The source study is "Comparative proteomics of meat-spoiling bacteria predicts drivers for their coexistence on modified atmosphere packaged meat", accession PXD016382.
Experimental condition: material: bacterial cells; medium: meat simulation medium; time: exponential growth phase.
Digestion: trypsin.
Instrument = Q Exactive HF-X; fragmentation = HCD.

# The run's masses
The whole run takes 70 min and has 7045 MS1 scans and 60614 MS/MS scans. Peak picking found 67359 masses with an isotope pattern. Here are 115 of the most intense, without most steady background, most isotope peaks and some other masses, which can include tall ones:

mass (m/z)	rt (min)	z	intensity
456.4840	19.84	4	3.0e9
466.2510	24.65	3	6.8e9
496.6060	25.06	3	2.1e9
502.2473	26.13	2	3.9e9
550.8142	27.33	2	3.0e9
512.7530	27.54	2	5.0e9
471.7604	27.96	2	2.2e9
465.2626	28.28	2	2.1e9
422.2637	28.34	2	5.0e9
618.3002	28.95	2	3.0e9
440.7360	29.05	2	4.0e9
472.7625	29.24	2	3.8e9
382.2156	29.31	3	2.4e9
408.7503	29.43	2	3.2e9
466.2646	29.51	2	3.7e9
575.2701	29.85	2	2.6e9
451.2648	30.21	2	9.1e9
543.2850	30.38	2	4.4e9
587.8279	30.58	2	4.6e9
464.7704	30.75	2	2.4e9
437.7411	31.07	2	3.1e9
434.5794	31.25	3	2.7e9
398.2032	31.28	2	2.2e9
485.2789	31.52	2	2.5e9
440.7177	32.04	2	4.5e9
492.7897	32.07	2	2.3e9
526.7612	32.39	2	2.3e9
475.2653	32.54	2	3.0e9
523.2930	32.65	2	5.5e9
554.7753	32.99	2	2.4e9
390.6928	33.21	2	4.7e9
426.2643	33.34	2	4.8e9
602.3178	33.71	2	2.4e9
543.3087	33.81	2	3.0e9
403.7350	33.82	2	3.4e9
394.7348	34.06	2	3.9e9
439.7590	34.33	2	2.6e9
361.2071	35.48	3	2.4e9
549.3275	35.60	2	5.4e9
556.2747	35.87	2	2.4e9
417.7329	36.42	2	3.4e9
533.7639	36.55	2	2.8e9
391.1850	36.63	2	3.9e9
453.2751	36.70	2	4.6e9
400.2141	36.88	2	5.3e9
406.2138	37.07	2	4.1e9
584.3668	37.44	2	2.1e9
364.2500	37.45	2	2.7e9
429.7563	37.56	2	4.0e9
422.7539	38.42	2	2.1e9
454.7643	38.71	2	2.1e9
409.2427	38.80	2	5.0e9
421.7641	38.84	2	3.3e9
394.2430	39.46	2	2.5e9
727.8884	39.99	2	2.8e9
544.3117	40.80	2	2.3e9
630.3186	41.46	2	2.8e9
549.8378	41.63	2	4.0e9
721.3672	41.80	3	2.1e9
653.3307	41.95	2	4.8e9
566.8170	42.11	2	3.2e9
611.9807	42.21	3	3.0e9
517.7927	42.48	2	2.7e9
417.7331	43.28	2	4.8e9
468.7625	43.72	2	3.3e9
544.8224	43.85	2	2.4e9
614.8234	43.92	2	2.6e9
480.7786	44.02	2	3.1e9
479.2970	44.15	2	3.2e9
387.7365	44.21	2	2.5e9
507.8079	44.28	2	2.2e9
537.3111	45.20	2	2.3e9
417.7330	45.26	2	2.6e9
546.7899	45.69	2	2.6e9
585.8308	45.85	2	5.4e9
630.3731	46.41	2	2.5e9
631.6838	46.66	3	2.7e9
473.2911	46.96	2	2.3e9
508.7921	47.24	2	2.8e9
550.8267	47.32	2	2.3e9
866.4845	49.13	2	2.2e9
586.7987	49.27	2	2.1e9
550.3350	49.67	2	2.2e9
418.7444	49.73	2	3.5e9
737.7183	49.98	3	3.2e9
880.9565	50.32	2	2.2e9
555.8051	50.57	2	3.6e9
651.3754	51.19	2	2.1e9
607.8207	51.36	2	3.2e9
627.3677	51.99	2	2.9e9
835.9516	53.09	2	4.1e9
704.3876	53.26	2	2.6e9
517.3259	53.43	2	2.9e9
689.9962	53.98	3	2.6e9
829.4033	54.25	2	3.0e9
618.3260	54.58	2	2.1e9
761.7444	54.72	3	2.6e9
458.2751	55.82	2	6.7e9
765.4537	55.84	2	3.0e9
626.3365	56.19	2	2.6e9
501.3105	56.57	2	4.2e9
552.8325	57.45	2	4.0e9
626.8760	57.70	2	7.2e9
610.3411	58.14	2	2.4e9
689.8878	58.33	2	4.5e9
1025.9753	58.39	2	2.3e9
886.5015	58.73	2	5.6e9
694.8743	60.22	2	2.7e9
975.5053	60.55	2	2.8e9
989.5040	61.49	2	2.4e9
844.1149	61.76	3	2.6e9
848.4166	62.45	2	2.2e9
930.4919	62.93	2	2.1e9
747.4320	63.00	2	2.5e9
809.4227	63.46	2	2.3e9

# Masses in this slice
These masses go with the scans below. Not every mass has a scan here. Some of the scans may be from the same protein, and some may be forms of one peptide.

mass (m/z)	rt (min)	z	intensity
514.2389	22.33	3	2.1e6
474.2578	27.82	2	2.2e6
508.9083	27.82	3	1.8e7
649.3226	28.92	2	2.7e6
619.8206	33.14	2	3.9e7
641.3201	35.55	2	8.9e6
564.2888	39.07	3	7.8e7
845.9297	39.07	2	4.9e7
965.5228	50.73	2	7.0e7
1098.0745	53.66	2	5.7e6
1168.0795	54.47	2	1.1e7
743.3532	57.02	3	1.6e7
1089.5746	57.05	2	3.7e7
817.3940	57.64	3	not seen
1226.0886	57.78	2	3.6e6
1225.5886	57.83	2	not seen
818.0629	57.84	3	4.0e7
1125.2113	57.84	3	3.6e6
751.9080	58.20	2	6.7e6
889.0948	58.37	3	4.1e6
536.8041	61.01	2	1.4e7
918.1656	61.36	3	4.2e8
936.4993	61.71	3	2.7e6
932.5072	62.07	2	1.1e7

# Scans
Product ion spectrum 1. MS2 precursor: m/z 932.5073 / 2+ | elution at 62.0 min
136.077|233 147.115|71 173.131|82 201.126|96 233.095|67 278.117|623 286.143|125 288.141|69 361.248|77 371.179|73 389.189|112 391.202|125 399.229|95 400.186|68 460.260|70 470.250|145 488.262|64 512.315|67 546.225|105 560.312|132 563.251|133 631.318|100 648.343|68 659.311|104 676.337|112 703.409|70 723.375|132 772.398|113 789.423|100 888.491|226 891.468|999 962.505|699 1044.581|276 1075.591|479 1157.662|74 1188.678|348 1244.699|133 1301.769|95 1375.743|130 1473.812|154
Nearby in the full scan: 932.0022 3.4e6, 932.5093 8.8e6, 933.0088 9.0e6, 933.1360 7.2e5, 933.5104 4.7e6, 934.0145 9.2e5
Matched peaks:
| m/z | ion |
|---|---|
| 147.115 | y1 |
| 560.312 | y5 |
| 723.375 | y6 |
| 891.468 | y8 |
| 962.505 | y9 |
| 1075.591 | y10 |
| 1188.678 | y11 |
| 1301.769 | y12 |
| 1473.812 | y14 |
| 278.117 | b2 |
| 391.202 | b3 |
| 563.251 | b5 |
| 676.337 | b6 |
| 789.423 | b7 |
| 546.225 | b5-NH3 |
| 659.311 | b6-NH3 |
| 772.398 | b7-NH3 |
| 648.343 | a6 |
| 286.143 | int IGD |
| 389.189 | int PAYG |
| 399.229 | int IGDI |
| 400.186 | int NIGD |
| 136.077 | immonium Y |
ID: YNIGDILLAPAYGNLEK
Certainty: high
Competing matches: none found

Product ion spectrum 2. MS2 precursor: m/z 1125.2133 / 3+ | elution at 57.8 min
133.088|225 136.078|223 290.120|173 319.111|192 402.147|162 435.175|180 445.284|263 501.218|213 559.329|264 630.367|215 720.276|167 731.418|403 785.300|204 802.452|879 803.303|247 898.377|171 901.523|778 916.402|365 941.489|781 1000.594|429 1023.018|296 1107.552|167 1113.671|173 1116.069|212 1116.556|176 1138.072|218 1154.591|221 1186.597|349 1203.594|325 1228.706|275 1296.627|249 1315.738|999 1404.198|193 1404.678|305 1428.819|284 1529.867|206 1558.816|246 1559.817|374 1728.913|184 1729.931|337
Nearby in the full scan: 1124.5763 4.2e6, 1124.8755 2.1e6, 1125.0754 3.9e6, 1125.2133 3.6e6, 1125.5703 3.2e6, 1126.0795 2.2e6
Matched peaks:
| m/z | ion |
|---|---|
| 1186.597 | y10 |
| 941.489 | y17^2 |
| 1023.018 | y18^2 |
| 1138.072 | y20^2 |
| 1203.594 | y21^2 |
| 1296.627 | y22^2 |
| 290.120 | b3 |
| 435.175 | b4-H2O |
| 136.078 | immonium Y |
ID: AMSYINTWMTEYPGPSQTKPSLNDEWGIR via the M+1 peak
Certainty: medium
Competing matches: AMSYIN(deam)TWMTEYPGPSQTKPSLNDEWGIR - very low

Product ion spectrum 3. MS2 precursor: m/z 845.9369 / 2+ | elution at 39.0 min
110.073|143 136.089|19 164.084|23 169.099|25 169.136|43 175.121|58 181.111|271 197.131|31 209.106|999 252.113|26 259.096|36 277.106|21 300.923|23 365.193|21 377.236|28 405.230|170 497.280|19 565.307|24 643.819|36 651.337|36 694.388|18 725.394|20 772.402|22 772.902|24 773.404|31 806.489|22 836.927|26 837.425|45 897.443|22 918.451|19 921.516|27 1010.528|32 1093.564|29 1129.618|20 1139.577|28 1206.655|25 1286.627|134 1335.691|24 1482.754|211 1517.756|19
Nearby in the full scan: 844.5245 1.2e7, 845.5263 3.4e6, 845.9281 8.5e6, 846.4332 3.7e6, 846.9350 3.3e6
Matched peaks:
| m/z | ion |
|---|---|
| 277.106 | y2 |
| 918.451 | y8 |
| 1286.627 | y12 |
| 643.819 | y12^2 |
| 1482.754 | y14 |
| 209.106 | b2 |
| 405.230 | b4 |
| 773.404 | b8 |
| 1129.618 | b11 |
| 565.307 | b11^2 |
| 651.337 | b13^2 |
| 772.402 | b15^2 |
| 259.096 | y2-H2O |
| 181.111 | a2 |
| 377.236 | a4 |
| 836.927 | precursor-H2O^2 |
| 169.099 | int AP |
| 169.136 | int PV-CO |
| 197.131 | int PV |
| 497.280 | int PAAEK |
| 110.073 | immonium H |
| 772.902 | b15^2+i |
| 837.425 | precursor-H2O^2+i |
ID: HAPVPAAEKIDGDIEE
Certainty: fairly high
Competing matches: none found

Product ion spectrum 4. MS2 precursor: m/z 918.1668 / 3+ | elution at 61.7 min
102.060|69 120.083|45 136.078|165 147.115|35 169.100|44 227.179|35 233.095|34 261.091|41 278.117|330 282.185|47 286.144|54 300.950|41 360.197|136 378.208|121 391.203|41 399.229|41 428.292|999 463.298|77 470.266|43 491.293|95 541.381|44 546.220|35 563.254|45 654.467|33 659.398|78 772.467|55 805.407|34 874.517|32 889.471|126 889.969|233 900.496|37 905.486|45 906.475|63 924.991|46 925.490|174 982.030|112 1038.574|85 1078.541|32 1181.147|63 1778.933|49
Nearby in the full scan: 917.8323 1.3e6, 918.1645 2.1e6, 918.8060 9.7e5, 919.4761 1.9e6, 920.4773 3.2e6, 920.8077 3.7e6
Matched peaks:
| m/z | ion |
|---|---|
| 147.115 | y1 |
| 905.486 | y8 |
| 1778.933 | y16 |
| 889.969 | y16^2 |
| 925.490 | y17^2 |
| 982.030 | y18^2 |
| 1038.574 | y19^2 |
| 1181.147 | y22^2 |
| 278.117 | b2 |
| 391.203 | b3 |
| 563.254 | b5 |
| 261.091 | b2-NH3 |
| 282.185 | int LAP |
| 286.144 | int IGD |
| 399.229 | int IGDI |
| 120.083 | immonium F |
| 136.078 | immonium Y |
ID: YNIGDILLAPAYGN(deam)LEKPFTGQVEK via the M+1 peak
Certainty: medium
Competing matches: YNIGDILLAPAYGNLEKPFTGQ(deam)VEK via the M+1 peak - very low

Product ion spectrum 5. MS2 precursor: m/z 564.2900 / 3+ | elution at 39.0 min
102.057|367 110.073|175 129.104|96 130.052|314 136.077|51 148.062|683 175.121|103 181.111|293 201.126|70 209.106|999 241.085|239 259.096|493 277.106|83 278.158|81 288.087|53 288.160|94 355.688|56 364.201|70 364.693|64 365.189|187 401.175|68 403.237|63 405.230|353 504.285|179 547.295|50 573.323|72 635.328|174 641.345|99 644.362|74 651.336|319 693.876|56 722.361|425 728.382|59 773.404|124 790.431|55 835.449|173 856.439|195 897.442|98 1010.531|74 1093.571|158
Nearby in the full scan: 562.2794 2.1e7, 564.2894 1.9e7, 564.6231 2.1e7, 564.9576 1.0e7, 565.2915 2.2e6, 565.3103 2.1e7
Same neutral mass as scan 3, at another charge and at about the same time. The peaks in common include scan 3's b2, b4, b8, b13^2 and y2.
Matched peaks:
| m/z | ion |
|---|---|
| 148.062 | y1 |
| 277.106 | y2 |
| 209.106 | b2 |
| 405.230 | b4 |
| 573.323 | b6 |
| 644.362 | b7 |
| 773.404 | b8 |
| 651.336 | b13^2 |
| 130.052 | y1-H2O |
| 259.096 | y2-H2O |
| 278.158 | b6-H2O^2 |
| 181.111 | a2 |
| 288.087 | int DGD |
| 401.175 | int IDGD |
| 102.057 | immonium E |
| 110.073 | immonium H |
ID: HAPVPAAEKIDGDIEE
Certainty: high
Competing matches: none found

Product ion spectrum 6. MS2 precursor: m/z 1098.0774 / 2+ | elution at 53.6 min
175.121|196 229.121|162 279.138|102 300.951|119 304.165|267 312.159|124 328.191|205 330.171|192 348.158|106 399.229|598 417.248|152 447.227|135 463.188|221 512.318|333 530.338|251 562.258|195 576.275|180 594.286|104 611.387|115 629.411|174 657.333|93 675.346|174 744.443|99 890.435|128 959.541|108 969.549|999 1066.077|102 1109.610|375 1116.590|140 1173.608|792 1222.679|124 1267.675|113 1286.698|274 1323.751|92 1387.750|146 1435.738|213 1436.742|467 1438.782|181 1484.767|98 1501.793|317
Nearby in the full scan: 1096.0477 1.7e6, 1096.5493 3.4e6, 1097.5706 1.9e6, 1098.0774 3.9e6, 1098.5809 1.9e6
Matched peaks:
| m/z | ion |
|---|---|
| 175.121 | y1 |
| 304.165 | y2 |
| 417.248 | y3 |
| 530.338 | y4 |
| 629.411 | y5 |
| 744.443 | y6 |
| 969.549 | y8 |
| 1116.590 | y9 |
| 1173.608 | y10 |
| 1286.698 | y11 |
| 1387.750 | y12 |
| 1501.793 | y13 |
| 229.121 | b2 |
| 330.171 | b3 |
| 594.286 | b5 |
| 1109.610 | y10-CH4SO |
| 1323.751 | y12-CH4SO |
| 1484.767 | y13-NH3 |
| 312.159 | b3-H2O |
| 576.275 | b5-H2O |
| 675.346 | b6-H2O |
| 890.435 | b8-H2O |
| 328.191 | int DVL |
ID: IDTYTVNTIGM(ox)PQDVLIER via the M+1 peak
Certainty: high
Competing matches: none found

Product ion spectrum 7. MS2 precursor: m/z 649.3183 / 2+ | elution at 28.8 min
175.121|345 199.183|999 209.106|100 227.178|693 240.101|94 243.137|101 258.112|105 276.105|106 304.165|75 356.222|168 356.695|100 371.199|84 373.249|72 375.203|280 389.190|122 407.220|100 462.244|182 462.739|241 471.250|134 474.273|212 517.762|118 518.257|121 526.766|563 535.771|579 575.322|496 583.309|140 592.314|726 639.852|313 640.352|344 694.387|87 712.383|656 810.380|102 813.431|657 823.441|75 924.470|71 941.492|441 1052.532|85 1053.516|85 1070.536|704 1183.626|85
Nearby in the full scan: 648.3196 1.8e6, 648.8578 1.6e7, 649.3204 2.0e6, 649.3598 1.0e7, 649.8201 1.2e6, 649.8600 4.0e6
Matched peaks:
| m/z | ion |
|---|---|
| 810.380 | y7 |
| 276.105 | b2 |
| 389.190 | b3 |
ID: M(ox)QLVTASEM(ox)QK
Certainty: fairly high
Competing matches: none found

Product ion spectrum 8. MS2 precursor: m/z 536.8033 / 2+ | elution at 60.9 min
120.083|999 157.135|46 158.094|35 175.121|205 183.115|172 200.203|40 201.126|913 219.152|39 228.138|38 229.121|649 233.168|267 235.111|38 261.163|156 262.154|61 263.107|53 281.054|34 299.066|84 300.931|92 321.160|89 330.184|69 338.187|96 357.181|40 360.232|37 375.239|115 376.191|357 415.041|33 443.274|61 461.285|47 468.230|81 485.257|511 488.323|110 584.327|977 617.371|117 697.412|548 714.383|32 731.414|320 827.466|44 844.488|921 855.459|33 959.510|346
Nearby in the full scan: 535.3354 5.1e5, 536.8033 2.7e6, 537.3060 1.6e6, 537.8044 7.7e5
Matched peaks:
| m/z | ion |
|---|---|
| 175.121 | y1 |
| 338.187 | y2 |
| 485.257 | y3 |
| 584.327 | y4 |
| 697.412 | y5 |
| 844.488 | y6 |
| 959.510 | y7 |
| 229.121 | b2 |
| 376.191 | b3 |
| 158.094 | y1-NH3 |
| 321.160 | y2-NH3 |
| 468.230 | y3-NH3 |
| 201.126 | a2 |
| 233.168 | int FL-CO |
| 235.111 | int DF-CO |
| 261.163 | int FL |
| 263.107 | int DF |
| 360.232 | int FLV |
| 120.083 | immonium F |
ID: LDFLVFYR
Certainty: high
Competing matches: none found

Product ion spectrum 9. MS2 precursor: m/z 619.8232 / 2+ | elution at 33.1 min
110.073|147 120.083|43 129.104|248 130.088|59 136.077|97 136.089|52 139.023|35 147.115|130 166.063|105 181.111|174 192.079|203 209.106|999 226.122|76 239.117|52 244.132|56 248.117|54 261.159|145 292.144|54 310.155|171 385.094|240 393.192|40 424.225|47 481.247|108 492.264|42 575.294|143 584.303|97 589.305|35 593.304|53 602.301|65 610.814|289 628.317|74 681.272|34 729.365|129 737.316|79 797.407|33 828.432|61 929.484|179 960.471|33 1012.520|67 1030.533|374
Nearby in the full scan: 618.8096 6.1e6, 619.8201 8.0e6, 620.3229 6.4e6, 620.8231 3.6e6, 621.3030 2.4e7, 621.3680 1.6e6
Matched peaks:
| m/z | ion |
|---|---|
| 147.115 | y1 |
| 261.159 | y2 |
| 424.225 | y3 |
| 481.247 | y4 |
| 628.317 | y5 |
| 729.365 | y6 |
| 828.432 | y7 |
| 929.484 | y8 |
| 1030.533 | y9 |
| 584.303 | y10^2 |
| 209.106 | b2 |
| 310.155 | b3 |
| 129.104 | y1-H2O |
| 130.088 | y1-NH3 |
| 244.132 | y2-NH3 |
| 1012.520 | y9-H2O |
| 575.294 | y10-H2O^2 |
| 292.144 | b3-H2O |
| 393.192 | b4-H2O |
| 492.264 | b5-H2O |
| 797.407 | b8-H2O |
| 960.471 | b9-H2O |
| 181.111 | a2 |
| 610.814 | precursor-H2O^2 |
| 239.117 | int HT |
| 110.073 | immonium H |
| 120.083 | immonium F |
| 136.077 | immonium Y |
ID: AHTTVTFGYNK
Certainty: high
Competing matches: none found

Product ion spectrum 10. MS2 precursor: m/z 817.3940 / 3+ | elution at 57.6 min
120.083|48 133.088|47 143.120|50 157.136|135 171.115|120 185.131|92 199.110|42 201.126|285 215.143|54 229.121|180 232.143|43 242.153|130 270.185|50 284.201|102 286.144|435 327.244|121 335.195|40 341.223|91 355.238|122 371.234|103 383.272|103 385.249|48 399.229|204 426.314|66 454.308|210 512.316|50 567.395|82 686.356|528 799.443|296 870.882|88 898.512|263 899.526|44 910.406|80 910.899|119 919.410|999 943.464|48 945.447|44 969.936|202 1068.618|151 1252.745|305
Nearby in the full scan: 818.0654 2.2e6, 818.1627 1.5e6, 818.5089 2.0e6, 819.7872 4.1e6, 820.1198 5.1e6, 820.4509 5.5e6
Matched peaks:
| m/z | ion |
|---|---|
| 335.195 | y3 |
| 945.447 | y8 |
| 870.882 | y15^2 |
| 919.410 | y16^2 |
| 969.936 | y17^2 |
| 229.121 | b2 |
| 286.144 | b3 |
| 399.229 | b4 |
| 512.316 | b5 |
| 910.406 | y16-H2O^2 |
| 910.899 | y16-NH3^2 |
| 201.126 | a2 |
| 371.234 | a4 |
| 143.120 | int IG-CO |
| 171.115 | int IG |
| 199.110 | int TP |
| 215.143 | int LT |
| 284.201 | int IGL |
| 385.249 | int GLLT |
| 120.083 | immonium F |
ID: DIGLLTPPDFSFSDTEENHSTK
Certainty: fairly high
Competing matches: none found

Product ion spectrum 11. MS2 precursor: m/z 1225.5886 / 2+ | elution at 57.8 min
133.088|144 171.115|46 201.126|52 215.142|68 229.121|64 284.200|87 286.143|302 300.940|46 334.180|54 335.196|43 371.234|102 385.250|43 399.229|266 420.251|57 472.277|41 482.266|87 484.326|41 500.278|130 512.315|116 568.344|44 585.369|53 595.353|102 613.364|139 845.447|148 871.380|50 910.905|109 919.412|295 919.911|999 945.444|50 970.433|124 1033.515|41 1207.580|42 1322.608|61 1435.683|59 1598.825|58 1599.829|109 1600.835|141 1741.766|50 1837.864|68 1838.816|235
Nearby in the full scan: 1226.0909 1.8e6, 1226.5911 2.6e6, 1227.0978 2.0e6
The same neutral mass as scan 10, in a different charge state and at about the same time. Recurring here: scan 10's b2, b3, b4, b5, y3, y8 and y16^2.
Matched peaks:
| m/z | ion |
|---|---|
| 335.196 | y3 |
| 945.444 | y8 |
| 919.412 | y16^2 |
| 229.121 | b2 |
| 286.143 | b3 |
| 399.229 | b4 |
| 512.315 | b5 |
| 613.364 | b6 |
| 910.905 | y16-NH3^2 |
| 595.353 | b6-H2O |
| 201.126 | a2 |
| 371.234 | a4 |
| 585.369 | a6 |
| 284.200 | int IGL |
| 385.250 | int GLLT |
ID: DIGLLTPPDFSFSDTEENHSTK
Certainty: fairly high
Competing matches: none found

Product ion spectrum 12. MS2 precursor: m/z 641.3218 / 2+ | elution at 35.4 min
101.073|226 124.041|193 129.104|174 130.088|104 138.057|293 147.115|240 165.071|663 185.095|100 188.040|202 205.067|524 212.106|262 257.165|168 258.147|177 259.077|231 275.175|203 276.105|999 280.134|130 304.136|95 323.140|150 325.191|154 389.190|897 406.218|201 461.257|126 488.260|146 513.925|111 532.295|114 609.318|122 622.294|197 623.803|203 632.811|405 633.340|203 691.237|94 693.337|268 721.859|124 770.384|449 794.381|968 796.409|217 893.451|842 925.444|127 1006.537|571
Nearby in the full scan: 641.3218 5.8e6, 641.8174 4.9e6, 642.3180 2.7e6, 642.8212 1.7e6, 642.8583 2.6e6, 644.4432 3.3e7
Against scan 7, the neutral mass is about 15.99 Da lighter. The peaks in common include scan 7's b2 and b3. Shifted by that mass: scan 7's y7 to 794.381.
Matched peaks:
| m/z | ion |
|---|---|
| 147.115 | y1 |
| 275.175 | y2 |
| 406.218 | y3 |
| 622.294 | y5 |
| 693.337 | y6 |
| 794.381 | y7 |
| 893.451 | y8 |
| 1006.537 | y9 |
| 276.105 | b2 |
| 389.190 | b3 |
| 488.260 | b4 |
| 129.104 | y1-H2O |
| 130.088 | y1-NH3 |
| 257.165 | y2-H2O |
| 258.147 | y2-NH3 |
| 212.106 | b2-CH4SO |
| 259.077 | b2-NH3 |
| 325.191 | b3-CH4SO |
| 609.318 | precursor-CH4SO^2 |
| 632.811 | precursor-NH3^2 |
| 101.073 | immonium Q |
ID: M(ox)QLVTASEMQK
Certainty: high
Competing matches: none found

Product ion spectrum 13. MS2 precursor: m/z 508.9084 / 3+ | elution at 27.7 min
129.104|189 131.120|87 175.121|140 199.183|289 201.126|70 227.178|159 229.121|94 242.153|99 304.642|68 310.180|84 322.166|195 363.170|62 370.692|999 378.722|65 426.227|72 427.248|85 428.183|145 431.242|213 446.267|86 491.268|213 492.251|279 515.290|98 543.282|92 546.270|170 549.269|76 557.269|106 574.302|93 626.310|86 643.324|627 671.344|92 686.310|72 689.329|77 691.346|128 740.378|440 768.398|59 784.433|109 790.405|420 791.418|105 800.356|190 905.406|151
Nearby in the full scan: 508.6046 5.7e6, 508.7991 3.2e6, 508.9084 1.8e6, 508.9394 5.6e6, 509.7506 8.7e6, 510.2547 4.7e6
Matched peaks:
| m/z | ion |
|---|---|
| 175.121 | y1 |
| 426.227 | y3 |
| 557.269 | y4 |
| 686.310 | y5 |
| 800.356 | y6 |
| 549.269 | y9^2 |
| 428.183 | b4 |
ID: PSDQPTVNEMNHR
Certainty: fairly high
Competing matches: none found

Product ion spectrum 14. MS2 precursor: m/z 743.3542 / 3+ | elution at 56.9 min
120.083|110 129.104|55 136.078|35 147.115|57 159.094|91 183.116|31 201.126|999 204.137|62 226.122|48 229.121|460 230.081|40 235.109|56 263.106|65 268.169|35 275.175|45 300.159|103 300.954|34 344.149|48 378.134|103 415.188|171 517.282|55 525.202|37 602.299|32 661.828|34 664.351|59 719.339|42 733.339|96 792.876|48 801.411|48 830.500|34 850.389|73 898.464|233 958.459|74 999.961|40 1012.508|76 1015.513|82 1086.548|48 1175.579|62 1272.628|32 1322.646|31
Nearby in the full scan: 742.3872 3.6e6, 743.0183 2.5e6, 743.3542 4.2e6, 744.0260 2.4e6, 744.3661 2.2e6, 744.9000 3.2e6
Matched peaks:
| m/z | ion |
|---|---|
| 147.115 | y1 |
| 204.137 | y2 |
| 275.175 | y3 |
| 517.282 | y5 |
| 664.351 | y6 |
| 801.411 | y7 |
| 898.464 | y8 |
| 1012.508 | y9 |
| 1175.579 | y10 |
| 1322.646 | y11 |
| 661.828 | y11^2 |
| 719.339 | y12^2 |
| 792.876 | y13^2 |
| 850.389 | y14^2 |
| 999.961 | y17^2 |
| 229.121 | b2 |
| 300.159 | b3 |
| 415.188 | b4 |
| 129.104 | y1-H2O |
| 201.126 | a2 |
| 235.109 | int DF-CO |
| 263.106 | int DF |
| 344.149 | int DID |
| 378.134 | int DFD |
| 525.202 | int DFDF |
| 120.083 | immonium F |
| 136.078 | immonium Y |
ID: DIADIDFDFYNPHFNQAGK via the M+1 peak
Certainty: high
Competing matches: none found

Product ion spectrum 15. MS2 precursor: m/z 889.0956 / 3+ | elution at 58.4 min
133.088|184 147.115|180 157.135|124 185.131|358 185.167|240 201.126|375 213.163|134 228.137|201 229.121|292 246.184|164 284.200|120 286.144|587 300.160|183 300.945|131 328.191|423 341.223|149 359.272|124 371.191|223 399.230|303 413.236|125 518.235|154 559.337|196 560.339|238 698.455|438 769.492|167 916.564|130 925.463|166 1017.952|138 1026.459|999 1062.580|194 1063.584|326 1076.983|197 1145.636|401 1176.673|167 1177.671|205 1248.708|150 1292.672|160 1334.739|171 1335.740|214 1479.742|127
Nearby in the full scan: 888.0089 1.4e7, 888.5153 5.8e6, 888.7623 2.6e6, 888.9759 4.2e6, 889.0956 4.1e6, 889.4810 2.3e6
Matched peaks:
| m/z | ion |
|---|---|
| 1026.459 | y18^2 |
| 1076.983 | y19^2 |
| 229.121 | b2 |
| 286.144 | b3 |
| 399.230 | b4 |
| 1017.952 | y18-NH3^2 |
| 201.126 | a2 |
| 284.200 | int IGL |
ID: DIGLLTPPDFSFSDTEENHSTKDV via the M+1 peak
Certainty: low
Competing matches: none found

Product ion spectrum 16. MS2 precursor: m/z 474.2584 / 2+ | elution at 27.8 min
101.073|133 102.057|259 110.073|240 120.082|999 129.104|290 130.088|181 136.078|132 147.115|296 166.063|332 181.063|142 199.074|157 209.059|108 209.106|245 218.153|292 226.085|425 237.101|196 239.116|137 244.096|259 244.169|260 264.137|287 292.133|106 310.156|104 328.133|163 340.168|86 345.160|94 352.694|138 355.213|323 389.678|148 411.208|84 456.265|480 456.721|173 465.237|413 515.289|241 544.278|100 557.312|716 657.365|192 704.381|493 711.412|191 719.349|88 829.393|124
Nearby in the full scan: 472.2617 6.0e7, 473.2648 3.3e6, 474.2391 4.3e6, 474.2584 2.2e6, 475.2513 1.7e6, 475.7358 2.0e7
Matched peaks:
| m/z | ion |
|---|---|
| 147.115 | y1 |
| 515.289 | y5 |
| 711.412 | y7 |
| 166.063 | b1 |
| 237.101 | b2 |
| 129.104 | y1-H2O |
| 130.088 | y1-NH3 |
| 209.106 | a2 |
| 102.057 | immonium E |
| 110.073 | immonium H |
ID: (fo)-HAPVPAAEK
Certainty: fairly high
Competing matches: none found

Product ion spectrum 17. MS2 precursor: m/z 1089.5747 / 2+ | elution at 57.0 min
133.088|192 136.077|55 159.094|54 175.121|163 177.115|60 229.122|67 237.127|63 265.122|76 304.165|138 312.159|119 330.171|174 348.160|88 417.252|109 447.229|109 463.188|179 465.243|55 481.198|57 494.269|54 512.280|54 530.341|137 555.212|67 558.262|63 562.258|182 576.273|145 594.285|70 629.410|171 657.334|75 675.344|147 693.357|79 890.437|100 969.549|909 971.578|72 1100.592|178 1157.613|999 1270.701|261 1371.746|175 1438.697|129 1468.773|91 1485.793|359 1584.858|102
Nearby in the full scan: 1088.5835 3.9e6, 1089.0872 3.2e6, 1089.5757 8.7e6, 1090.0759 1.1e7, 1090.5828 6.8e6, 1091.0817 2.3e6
Matched peaks:
| m/z | ion |
|---|---|
| 175.121 | y1 |
| 304.165 | y2 |
| 417.252 | y3 |
| 530.341 | y4 |
| 629.410 | y5 |
| 969.549 | y8 |
| 1100.592 | y9 |
| 1157.613 | y10 |
| 1270.701 | y11 |
| 1371.746 | y12 |
| 1485.793 | y13 |
| 1584.858 | y14 |
| 229.122 | b2 |
| 330.171 | b3 |
| 594.285 | b5 |
| 693.357 | b6 |
| 1468.773 | y13-NH3 |
| 312.159 | b3-H2O |
| 576.273 | b5-H2O |
| 675.344 | b6-H2O |
| 890.437 | b8-H2O |
| 237.127 | int TY-CO |
| 265.122 | int TY |
| 465.243 | int TYTV |
| 481.198 | int DTYT |
| 136.077 | immonium Y |
ID: IDTYTVNTIGMPQDVLIER
Certainty: high
Competing matches: none found

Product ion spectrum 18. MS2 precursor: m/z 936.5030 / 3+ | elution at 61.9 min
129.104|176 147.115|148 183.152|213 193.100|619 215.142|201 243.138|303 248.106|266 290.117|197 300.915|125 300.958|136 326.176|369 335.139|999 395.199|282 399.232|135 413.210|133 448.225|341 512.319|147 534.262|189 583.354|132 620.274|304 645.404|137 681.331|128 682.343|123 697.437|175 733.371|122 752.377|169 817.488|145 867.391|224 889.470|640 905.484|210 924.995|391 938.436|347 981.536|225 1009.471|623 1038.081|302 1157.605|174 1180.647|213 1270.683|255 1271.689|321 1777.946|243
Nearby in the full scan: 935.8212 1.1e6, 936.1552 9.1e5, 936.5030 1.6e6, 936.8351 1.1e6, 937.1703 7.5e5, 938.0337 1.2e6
Matched peaks:
| m/z | ion |
|---|---|
| 147.115 | y1 |
| 905.484 | y8 |
| 1777.946 | y16 |
| 889.470 | y16^2 |
| 924.995 | y17^2 |
| 981.536 | y18^2 |
| 1038.081 | y19^2 |
| 1180.647 | y22^2 |
| 335.139 | b2 |
| 448.225 | b3 |
| 620.274 | b5 |
| 733.371 | b6 |
| 129.104 | y1-H2O |
| 243.138 | y4-H2O^2 |
| 193.100 | a1 |
| 399.232 | int IGDI |
ID: (cam)-YNIGDILLAPAYGNLEKPFTGQVEK
Certainty: low
Competing matches: none found

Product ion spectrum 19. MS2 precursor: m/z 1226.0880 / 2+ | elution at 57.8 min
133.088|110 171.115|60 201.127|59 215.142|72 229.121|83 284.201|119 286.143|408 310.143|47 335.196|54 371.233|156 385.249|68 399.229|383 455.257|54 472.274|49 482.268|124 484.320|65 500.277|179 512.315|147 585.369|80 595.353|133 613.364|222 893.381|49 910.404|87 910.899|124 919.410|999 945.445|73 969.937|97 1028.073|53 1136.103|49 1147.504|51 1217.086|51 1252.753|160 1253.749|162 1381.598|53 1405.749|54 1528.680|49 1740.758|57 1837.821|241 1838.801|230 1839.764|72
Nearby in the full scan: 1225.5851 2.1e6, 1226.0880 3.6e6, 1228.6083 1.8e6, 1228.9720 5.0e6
Matched peaks:
| m/z | ion |
|---|---|
| 335.196 | y3 |
| 945.445 | y8 |
| 1147.504 | y10 |
| 1381.598 | y12 |
| 1528.680 | y13 |
| 1740.758 | y15 |
| 1837.821 | y16 |
| 919.410 | y16^2 |
| 969.937 | y17^2 |
| 229.121 | b2 |
| 286.143 | b3 |
| 399.229 | b4 |
| 512.315 | b5 |
| 613.364 | b6 |
| 910.404 | y16-H2O^2 |
| 910.899 | y16-NH3^2 |
| 595.353 | b6-H2O |
| 201.127 | a2 |
| 371.233 | a4 |
| 484.320 | a5 |
| 585.369 | a6 |
| 1217.086 | precursor-NH3^2 |
| 171.115 | int IG |
| 215.142 | int LT |
| 284.201 | int IGL |
| 310.143 | int PPD |
| 385.249 | int GLLT |
ID: DIGLLTPPDFSFSDTEENHSTK via the M+1 peak
Certainty: high
Competing matches: none found

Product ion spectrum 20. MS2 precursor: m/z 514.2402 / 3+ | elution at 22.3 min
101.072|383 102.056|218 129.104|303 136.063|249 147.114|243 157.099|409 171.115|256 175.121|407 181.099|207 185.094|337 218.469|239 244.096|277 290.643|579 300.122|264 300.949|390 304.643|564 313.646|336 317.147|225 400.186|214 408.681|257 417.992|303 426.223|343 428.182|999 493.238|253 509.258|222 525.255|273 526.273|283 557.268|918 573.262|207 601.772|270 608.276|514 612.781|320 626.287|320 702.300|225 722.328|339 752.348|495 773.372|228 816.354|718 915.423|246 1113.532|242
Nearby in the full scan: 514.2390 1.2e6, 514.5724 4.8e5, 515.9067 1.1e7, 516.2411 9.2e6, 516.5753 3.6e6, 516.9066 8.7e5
Against scan 13, this peptide measures about 16.00 Da heavier. The peaks in common include that scan's b4, y1 and y3. Shifted by that mass, divided by the ion's charge: scan 13's y4 to 573.262, y5 to 702.300, y6 to 816.354, y9^2 to 557.268.
Matched peaks:
| m/z | ion |
|---|---|
| 175.121 | y1 |
| 426.223 | y3 |
| 573.262 | y4 |
| 702.300 | y5 |
| 816.354 | y6 |
| 408.681 | y6^2 |
| 915.423 | y7 |
| 1113.532 | y9 |
| 557.268 | y9^2 |
| 722.328 | y12^2 |
| 185.094 | b2 |
| 300.122 | b3 |
| 428.182 | b4 |
| 626.287 | b6 |
| 752.348 | y6-CH4SO |
| 612.781 | y10-NH3^2 |
| 608.276 | b6-H2O |
| 157.099 | a2 |
| 400.186 | a4 |
| 244.096 | int DQ |
| 101.072 | immonium Q |
| 102.056 | immonium E |
ID: PSDQPTVNEM(ox)NHR
Certainty: high
Competing matches: none found

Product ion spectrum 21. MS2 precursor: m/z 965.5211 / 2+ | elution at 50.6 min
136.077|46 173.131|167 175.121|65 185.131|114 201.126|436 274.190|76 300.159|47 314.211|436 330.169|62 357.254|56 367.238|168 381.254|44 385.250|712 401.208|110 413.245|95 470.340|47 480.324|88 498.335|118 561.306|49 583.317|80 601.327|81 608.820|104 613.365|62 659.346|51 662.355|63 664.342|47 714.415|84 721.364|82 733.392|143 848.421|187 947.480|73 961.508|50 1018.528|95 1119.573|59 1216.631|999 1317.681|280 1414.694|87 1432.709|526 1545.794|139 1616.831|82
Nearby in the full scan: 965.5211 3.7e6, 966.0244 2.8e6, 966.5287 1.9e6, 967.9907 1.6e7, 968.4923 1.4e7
Matched peaks:
| m/z | ion |
|---|---|
| 175.121 | y1 |
| 274.190 | y2 |
| 561.306 | y5 |
| 662.355 | y6 |
| 733.392 | y7 |
| 848.421 | y8 |
| 961.508 | y9 |
| 1018.528 | y10 |
| 1119.573 | y11 |
| 1216.631 | y12 |
| 608.820 | y12^2 |
| 1317.681 | y13 |
| 659.346 | y13^2 |
| 1432.709 | y14 |
| 1545.794 | y15 |
| 1616.831 | y16 |
| 201.126 | b2 |
| 314.211 | b3 |
| 385.250 | b4 |
| 498.335 | b5 |
| 613.365 | b6 |
| 714.415 | b7 |
| 1414.694 | y14-H2O |
| 367.238 | b4-H2O |
| 480.324 | b5-H2O |
| 173.131 | a2 |
| 357.254 | a4 |
| 470.340 | a5 |
| 185.131 | int IA |
| 300.159 | int AID |
| 330.169 | int IDT |
| 401.208 | int AIDT |
| 413.245 | int IAID |
ID: TVIAIDTPTGIDATTGEVR
Certainty: high
Competing matches: none found

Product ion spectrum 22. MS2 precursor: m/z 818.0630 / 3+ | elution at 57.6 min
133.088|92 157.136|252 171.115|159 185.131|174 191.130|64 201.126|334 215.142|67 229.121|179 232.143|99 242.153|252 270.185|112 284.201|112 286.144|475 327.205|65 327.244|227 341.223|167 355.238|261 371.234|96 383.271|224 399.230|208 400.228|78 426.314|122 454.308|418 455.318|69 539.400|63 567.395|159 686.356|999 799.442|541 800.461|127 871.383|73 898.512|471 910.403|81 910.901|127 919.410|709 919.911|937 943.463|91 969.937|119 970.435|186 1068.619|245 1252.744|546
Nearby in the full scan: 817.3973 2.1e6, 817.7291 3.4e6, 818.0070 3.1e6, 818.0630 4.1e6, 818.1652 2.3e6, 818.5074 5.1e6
Matched peaks:
| m/z | ion |
|---|---|
| 919.410 | y16^2 |
| 969.937 | y17^2 |
| 229.121 | b2 |
| 286.144 | b3 |
| 399.230 | b4 |
| 910.403 | y16-H2O^2 |
| 910.901 | y16-NH3^2 |
| 201.126 | a2 |
| 371.234 | a4 |
| 284.201 | int IGL |
| 919.911 | y16^2+i |
| 970.435 | y17^2+i |
ID: DIGLLTPPDFSFSDTEENHSTK via the M+2 peak
Certainty: low
Competing matches: none found

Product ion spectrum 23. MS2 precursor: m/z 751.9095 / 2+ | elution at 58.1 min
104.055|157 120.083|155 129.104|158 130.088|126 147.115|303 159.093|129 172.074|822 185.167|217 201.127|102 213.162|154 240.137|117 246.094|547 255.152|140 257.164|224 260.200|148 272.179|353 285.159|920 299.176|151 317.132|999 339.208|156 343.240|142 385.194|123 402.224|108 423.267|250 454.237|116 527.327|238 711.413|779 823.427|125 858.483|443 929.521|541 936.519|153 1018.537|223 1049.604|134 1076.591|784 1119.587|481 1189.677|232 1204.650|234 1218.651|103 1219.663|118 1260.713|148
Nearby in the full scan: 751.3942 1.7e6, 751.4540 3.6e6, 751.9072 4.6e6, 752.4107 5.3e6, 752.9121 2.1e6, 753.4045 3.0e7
Matched peaks:
| m/z | ion |
|---|---|
| 147.115 | y1 |
| 260.200 | y2 |
| 423.267 | y3 |
| 1018.537 | y8 |
| 1119.587 | y9 |
| 1218.651 | y10 |
| 172.074 | b2 |
| 285.159 | b3 |
| 129.104 | y1-H2O |
| 130.088 | y1-NH3 |
| 257.164 | a3 |
| 120.083 | immonium F |
| 1219.663 | y10+i |
ID: GNLVTGFDYIYIK
Certainty: high
Competing matches: none found

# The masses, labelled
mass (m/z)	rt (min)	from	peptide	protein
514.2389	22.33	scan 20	PSDQPTVNEM(ox)NHR	DUF2187 domain-containing protein (A0A9Q3SZE8)
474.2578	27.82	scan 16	(fo)-HAPVPAAEK	DUF2187 domain-containing protein (A0A9Q3SZE8)
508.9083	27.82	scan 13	PSDQPTVNEMNHR	DUF2187 domain-containing protein (A0A9Q3SZE8)
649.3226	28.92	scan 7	M(ox)QLVTASEM(ox)QK	nnrE
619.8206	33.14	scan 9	AHTTVTFGYNK	nnrE
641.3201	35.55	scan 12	M(ox)QLVTASEMQK	nnrE
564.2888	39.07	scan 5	HAPVPAAEKIDGDIEE	DUF2187 domain-containing protein (A0A9Q3SZE8)
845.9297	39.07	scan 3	HAPVPAAEKIDGDIEE	DUF2187 domain-containing protein (A0A9Q3SZE8)
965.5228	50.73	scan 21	TVIAIDTPTGIDATTGEVR	nnrE
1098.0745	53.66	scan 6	IDTYTVNTIGM(ox)PQDVLIER via the M+1 peak	nnrE
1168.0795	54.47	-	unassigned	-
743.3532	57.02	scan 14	DIADIDFDFYNPHFNQAGK via the M+1 peak	Uncharacterized protein (A0A9Q3XSI1)
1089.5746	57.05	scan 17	IDTYTVNTIGMPQDVLIER	nnrE
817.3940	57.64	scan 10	DIGLLTPPDFSFSDTEENHSTK	nnrE
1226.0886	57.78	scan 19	DIGLLTPPDFSFSDTEENHSTK via the M+1 peak	nnrE
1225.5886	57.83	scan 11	DIGLLTPPDFSFSDTEENHSTK	nnrE
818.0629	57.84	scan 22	DIGLLTPPDFSFSDTEENHSTK via the M+2 peak (uncertain)	nnrE, if the peptide is right
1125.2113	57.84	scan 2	AMSYINTWMTEYPGPSQTKPSLNDEWGIR via the M+1 peak (uncertain)	Uncharacterized protein (A0A9Q3XSI1)
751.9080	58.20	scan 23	GNLVTGFDYIYIK	Uncharacterized protein (A0A9Q3XSI1)
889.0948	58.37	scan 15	DIGLLTPPDFSFSDTEENHSTKDV via the M+1 peak (uncertain)	nnrE, if the peptide is right
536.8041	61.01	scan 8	LDFLVFYR	Uncharacterized protein (A0A9Q3XSI1)
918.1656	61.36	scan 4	YNIGDILLAPAYGN(deam)LEKPFTGQVEK via the M+1 peak (uncertain)	DUF2187 domain-containing protein (A0A9Q3SZE8)
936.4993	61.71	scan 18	(cam)-YNIGDILLAPAYGNLEKPFTGQVEK (only a guess)	DUF2187 domain-containing protein (A0A9Q3SZE8), if the peptide is right
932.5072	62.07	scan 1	YNIGDILLAPAYGNLEK	DUF2187 domain-containing protein (A0A9Q3SZE8)

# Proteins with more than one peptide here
- Scans 1, 3, 4, 5, 13, 16 and 20: 5 peptides of DUF2187 domain-containing protein (KIJ12_09610, A0A9Q3SZE8). These scans cover residues 12-36, 51-63 and 76-91 of its 91 residues. Scan 18 may belong here too.
- Scans 2, 8, 14 and 23: 4 peptides of Uncharacterized protein (C122C_1268, A0A9Q3XSI1). These scans cover residues 6-26, 45-63 and 87-115 of its 148 residues.
- Scans 6, 7, 9, 10, 11, 12, 17, 19 and 21: 5 peptides of NAD(P)H-hydrate epimerase (nnrE, A0A9Q3SY83). These scans cover residues 1-30, 147-165, 171-181 and 200-221 of its 223 residues. Scans 15 and 22 may belong here too.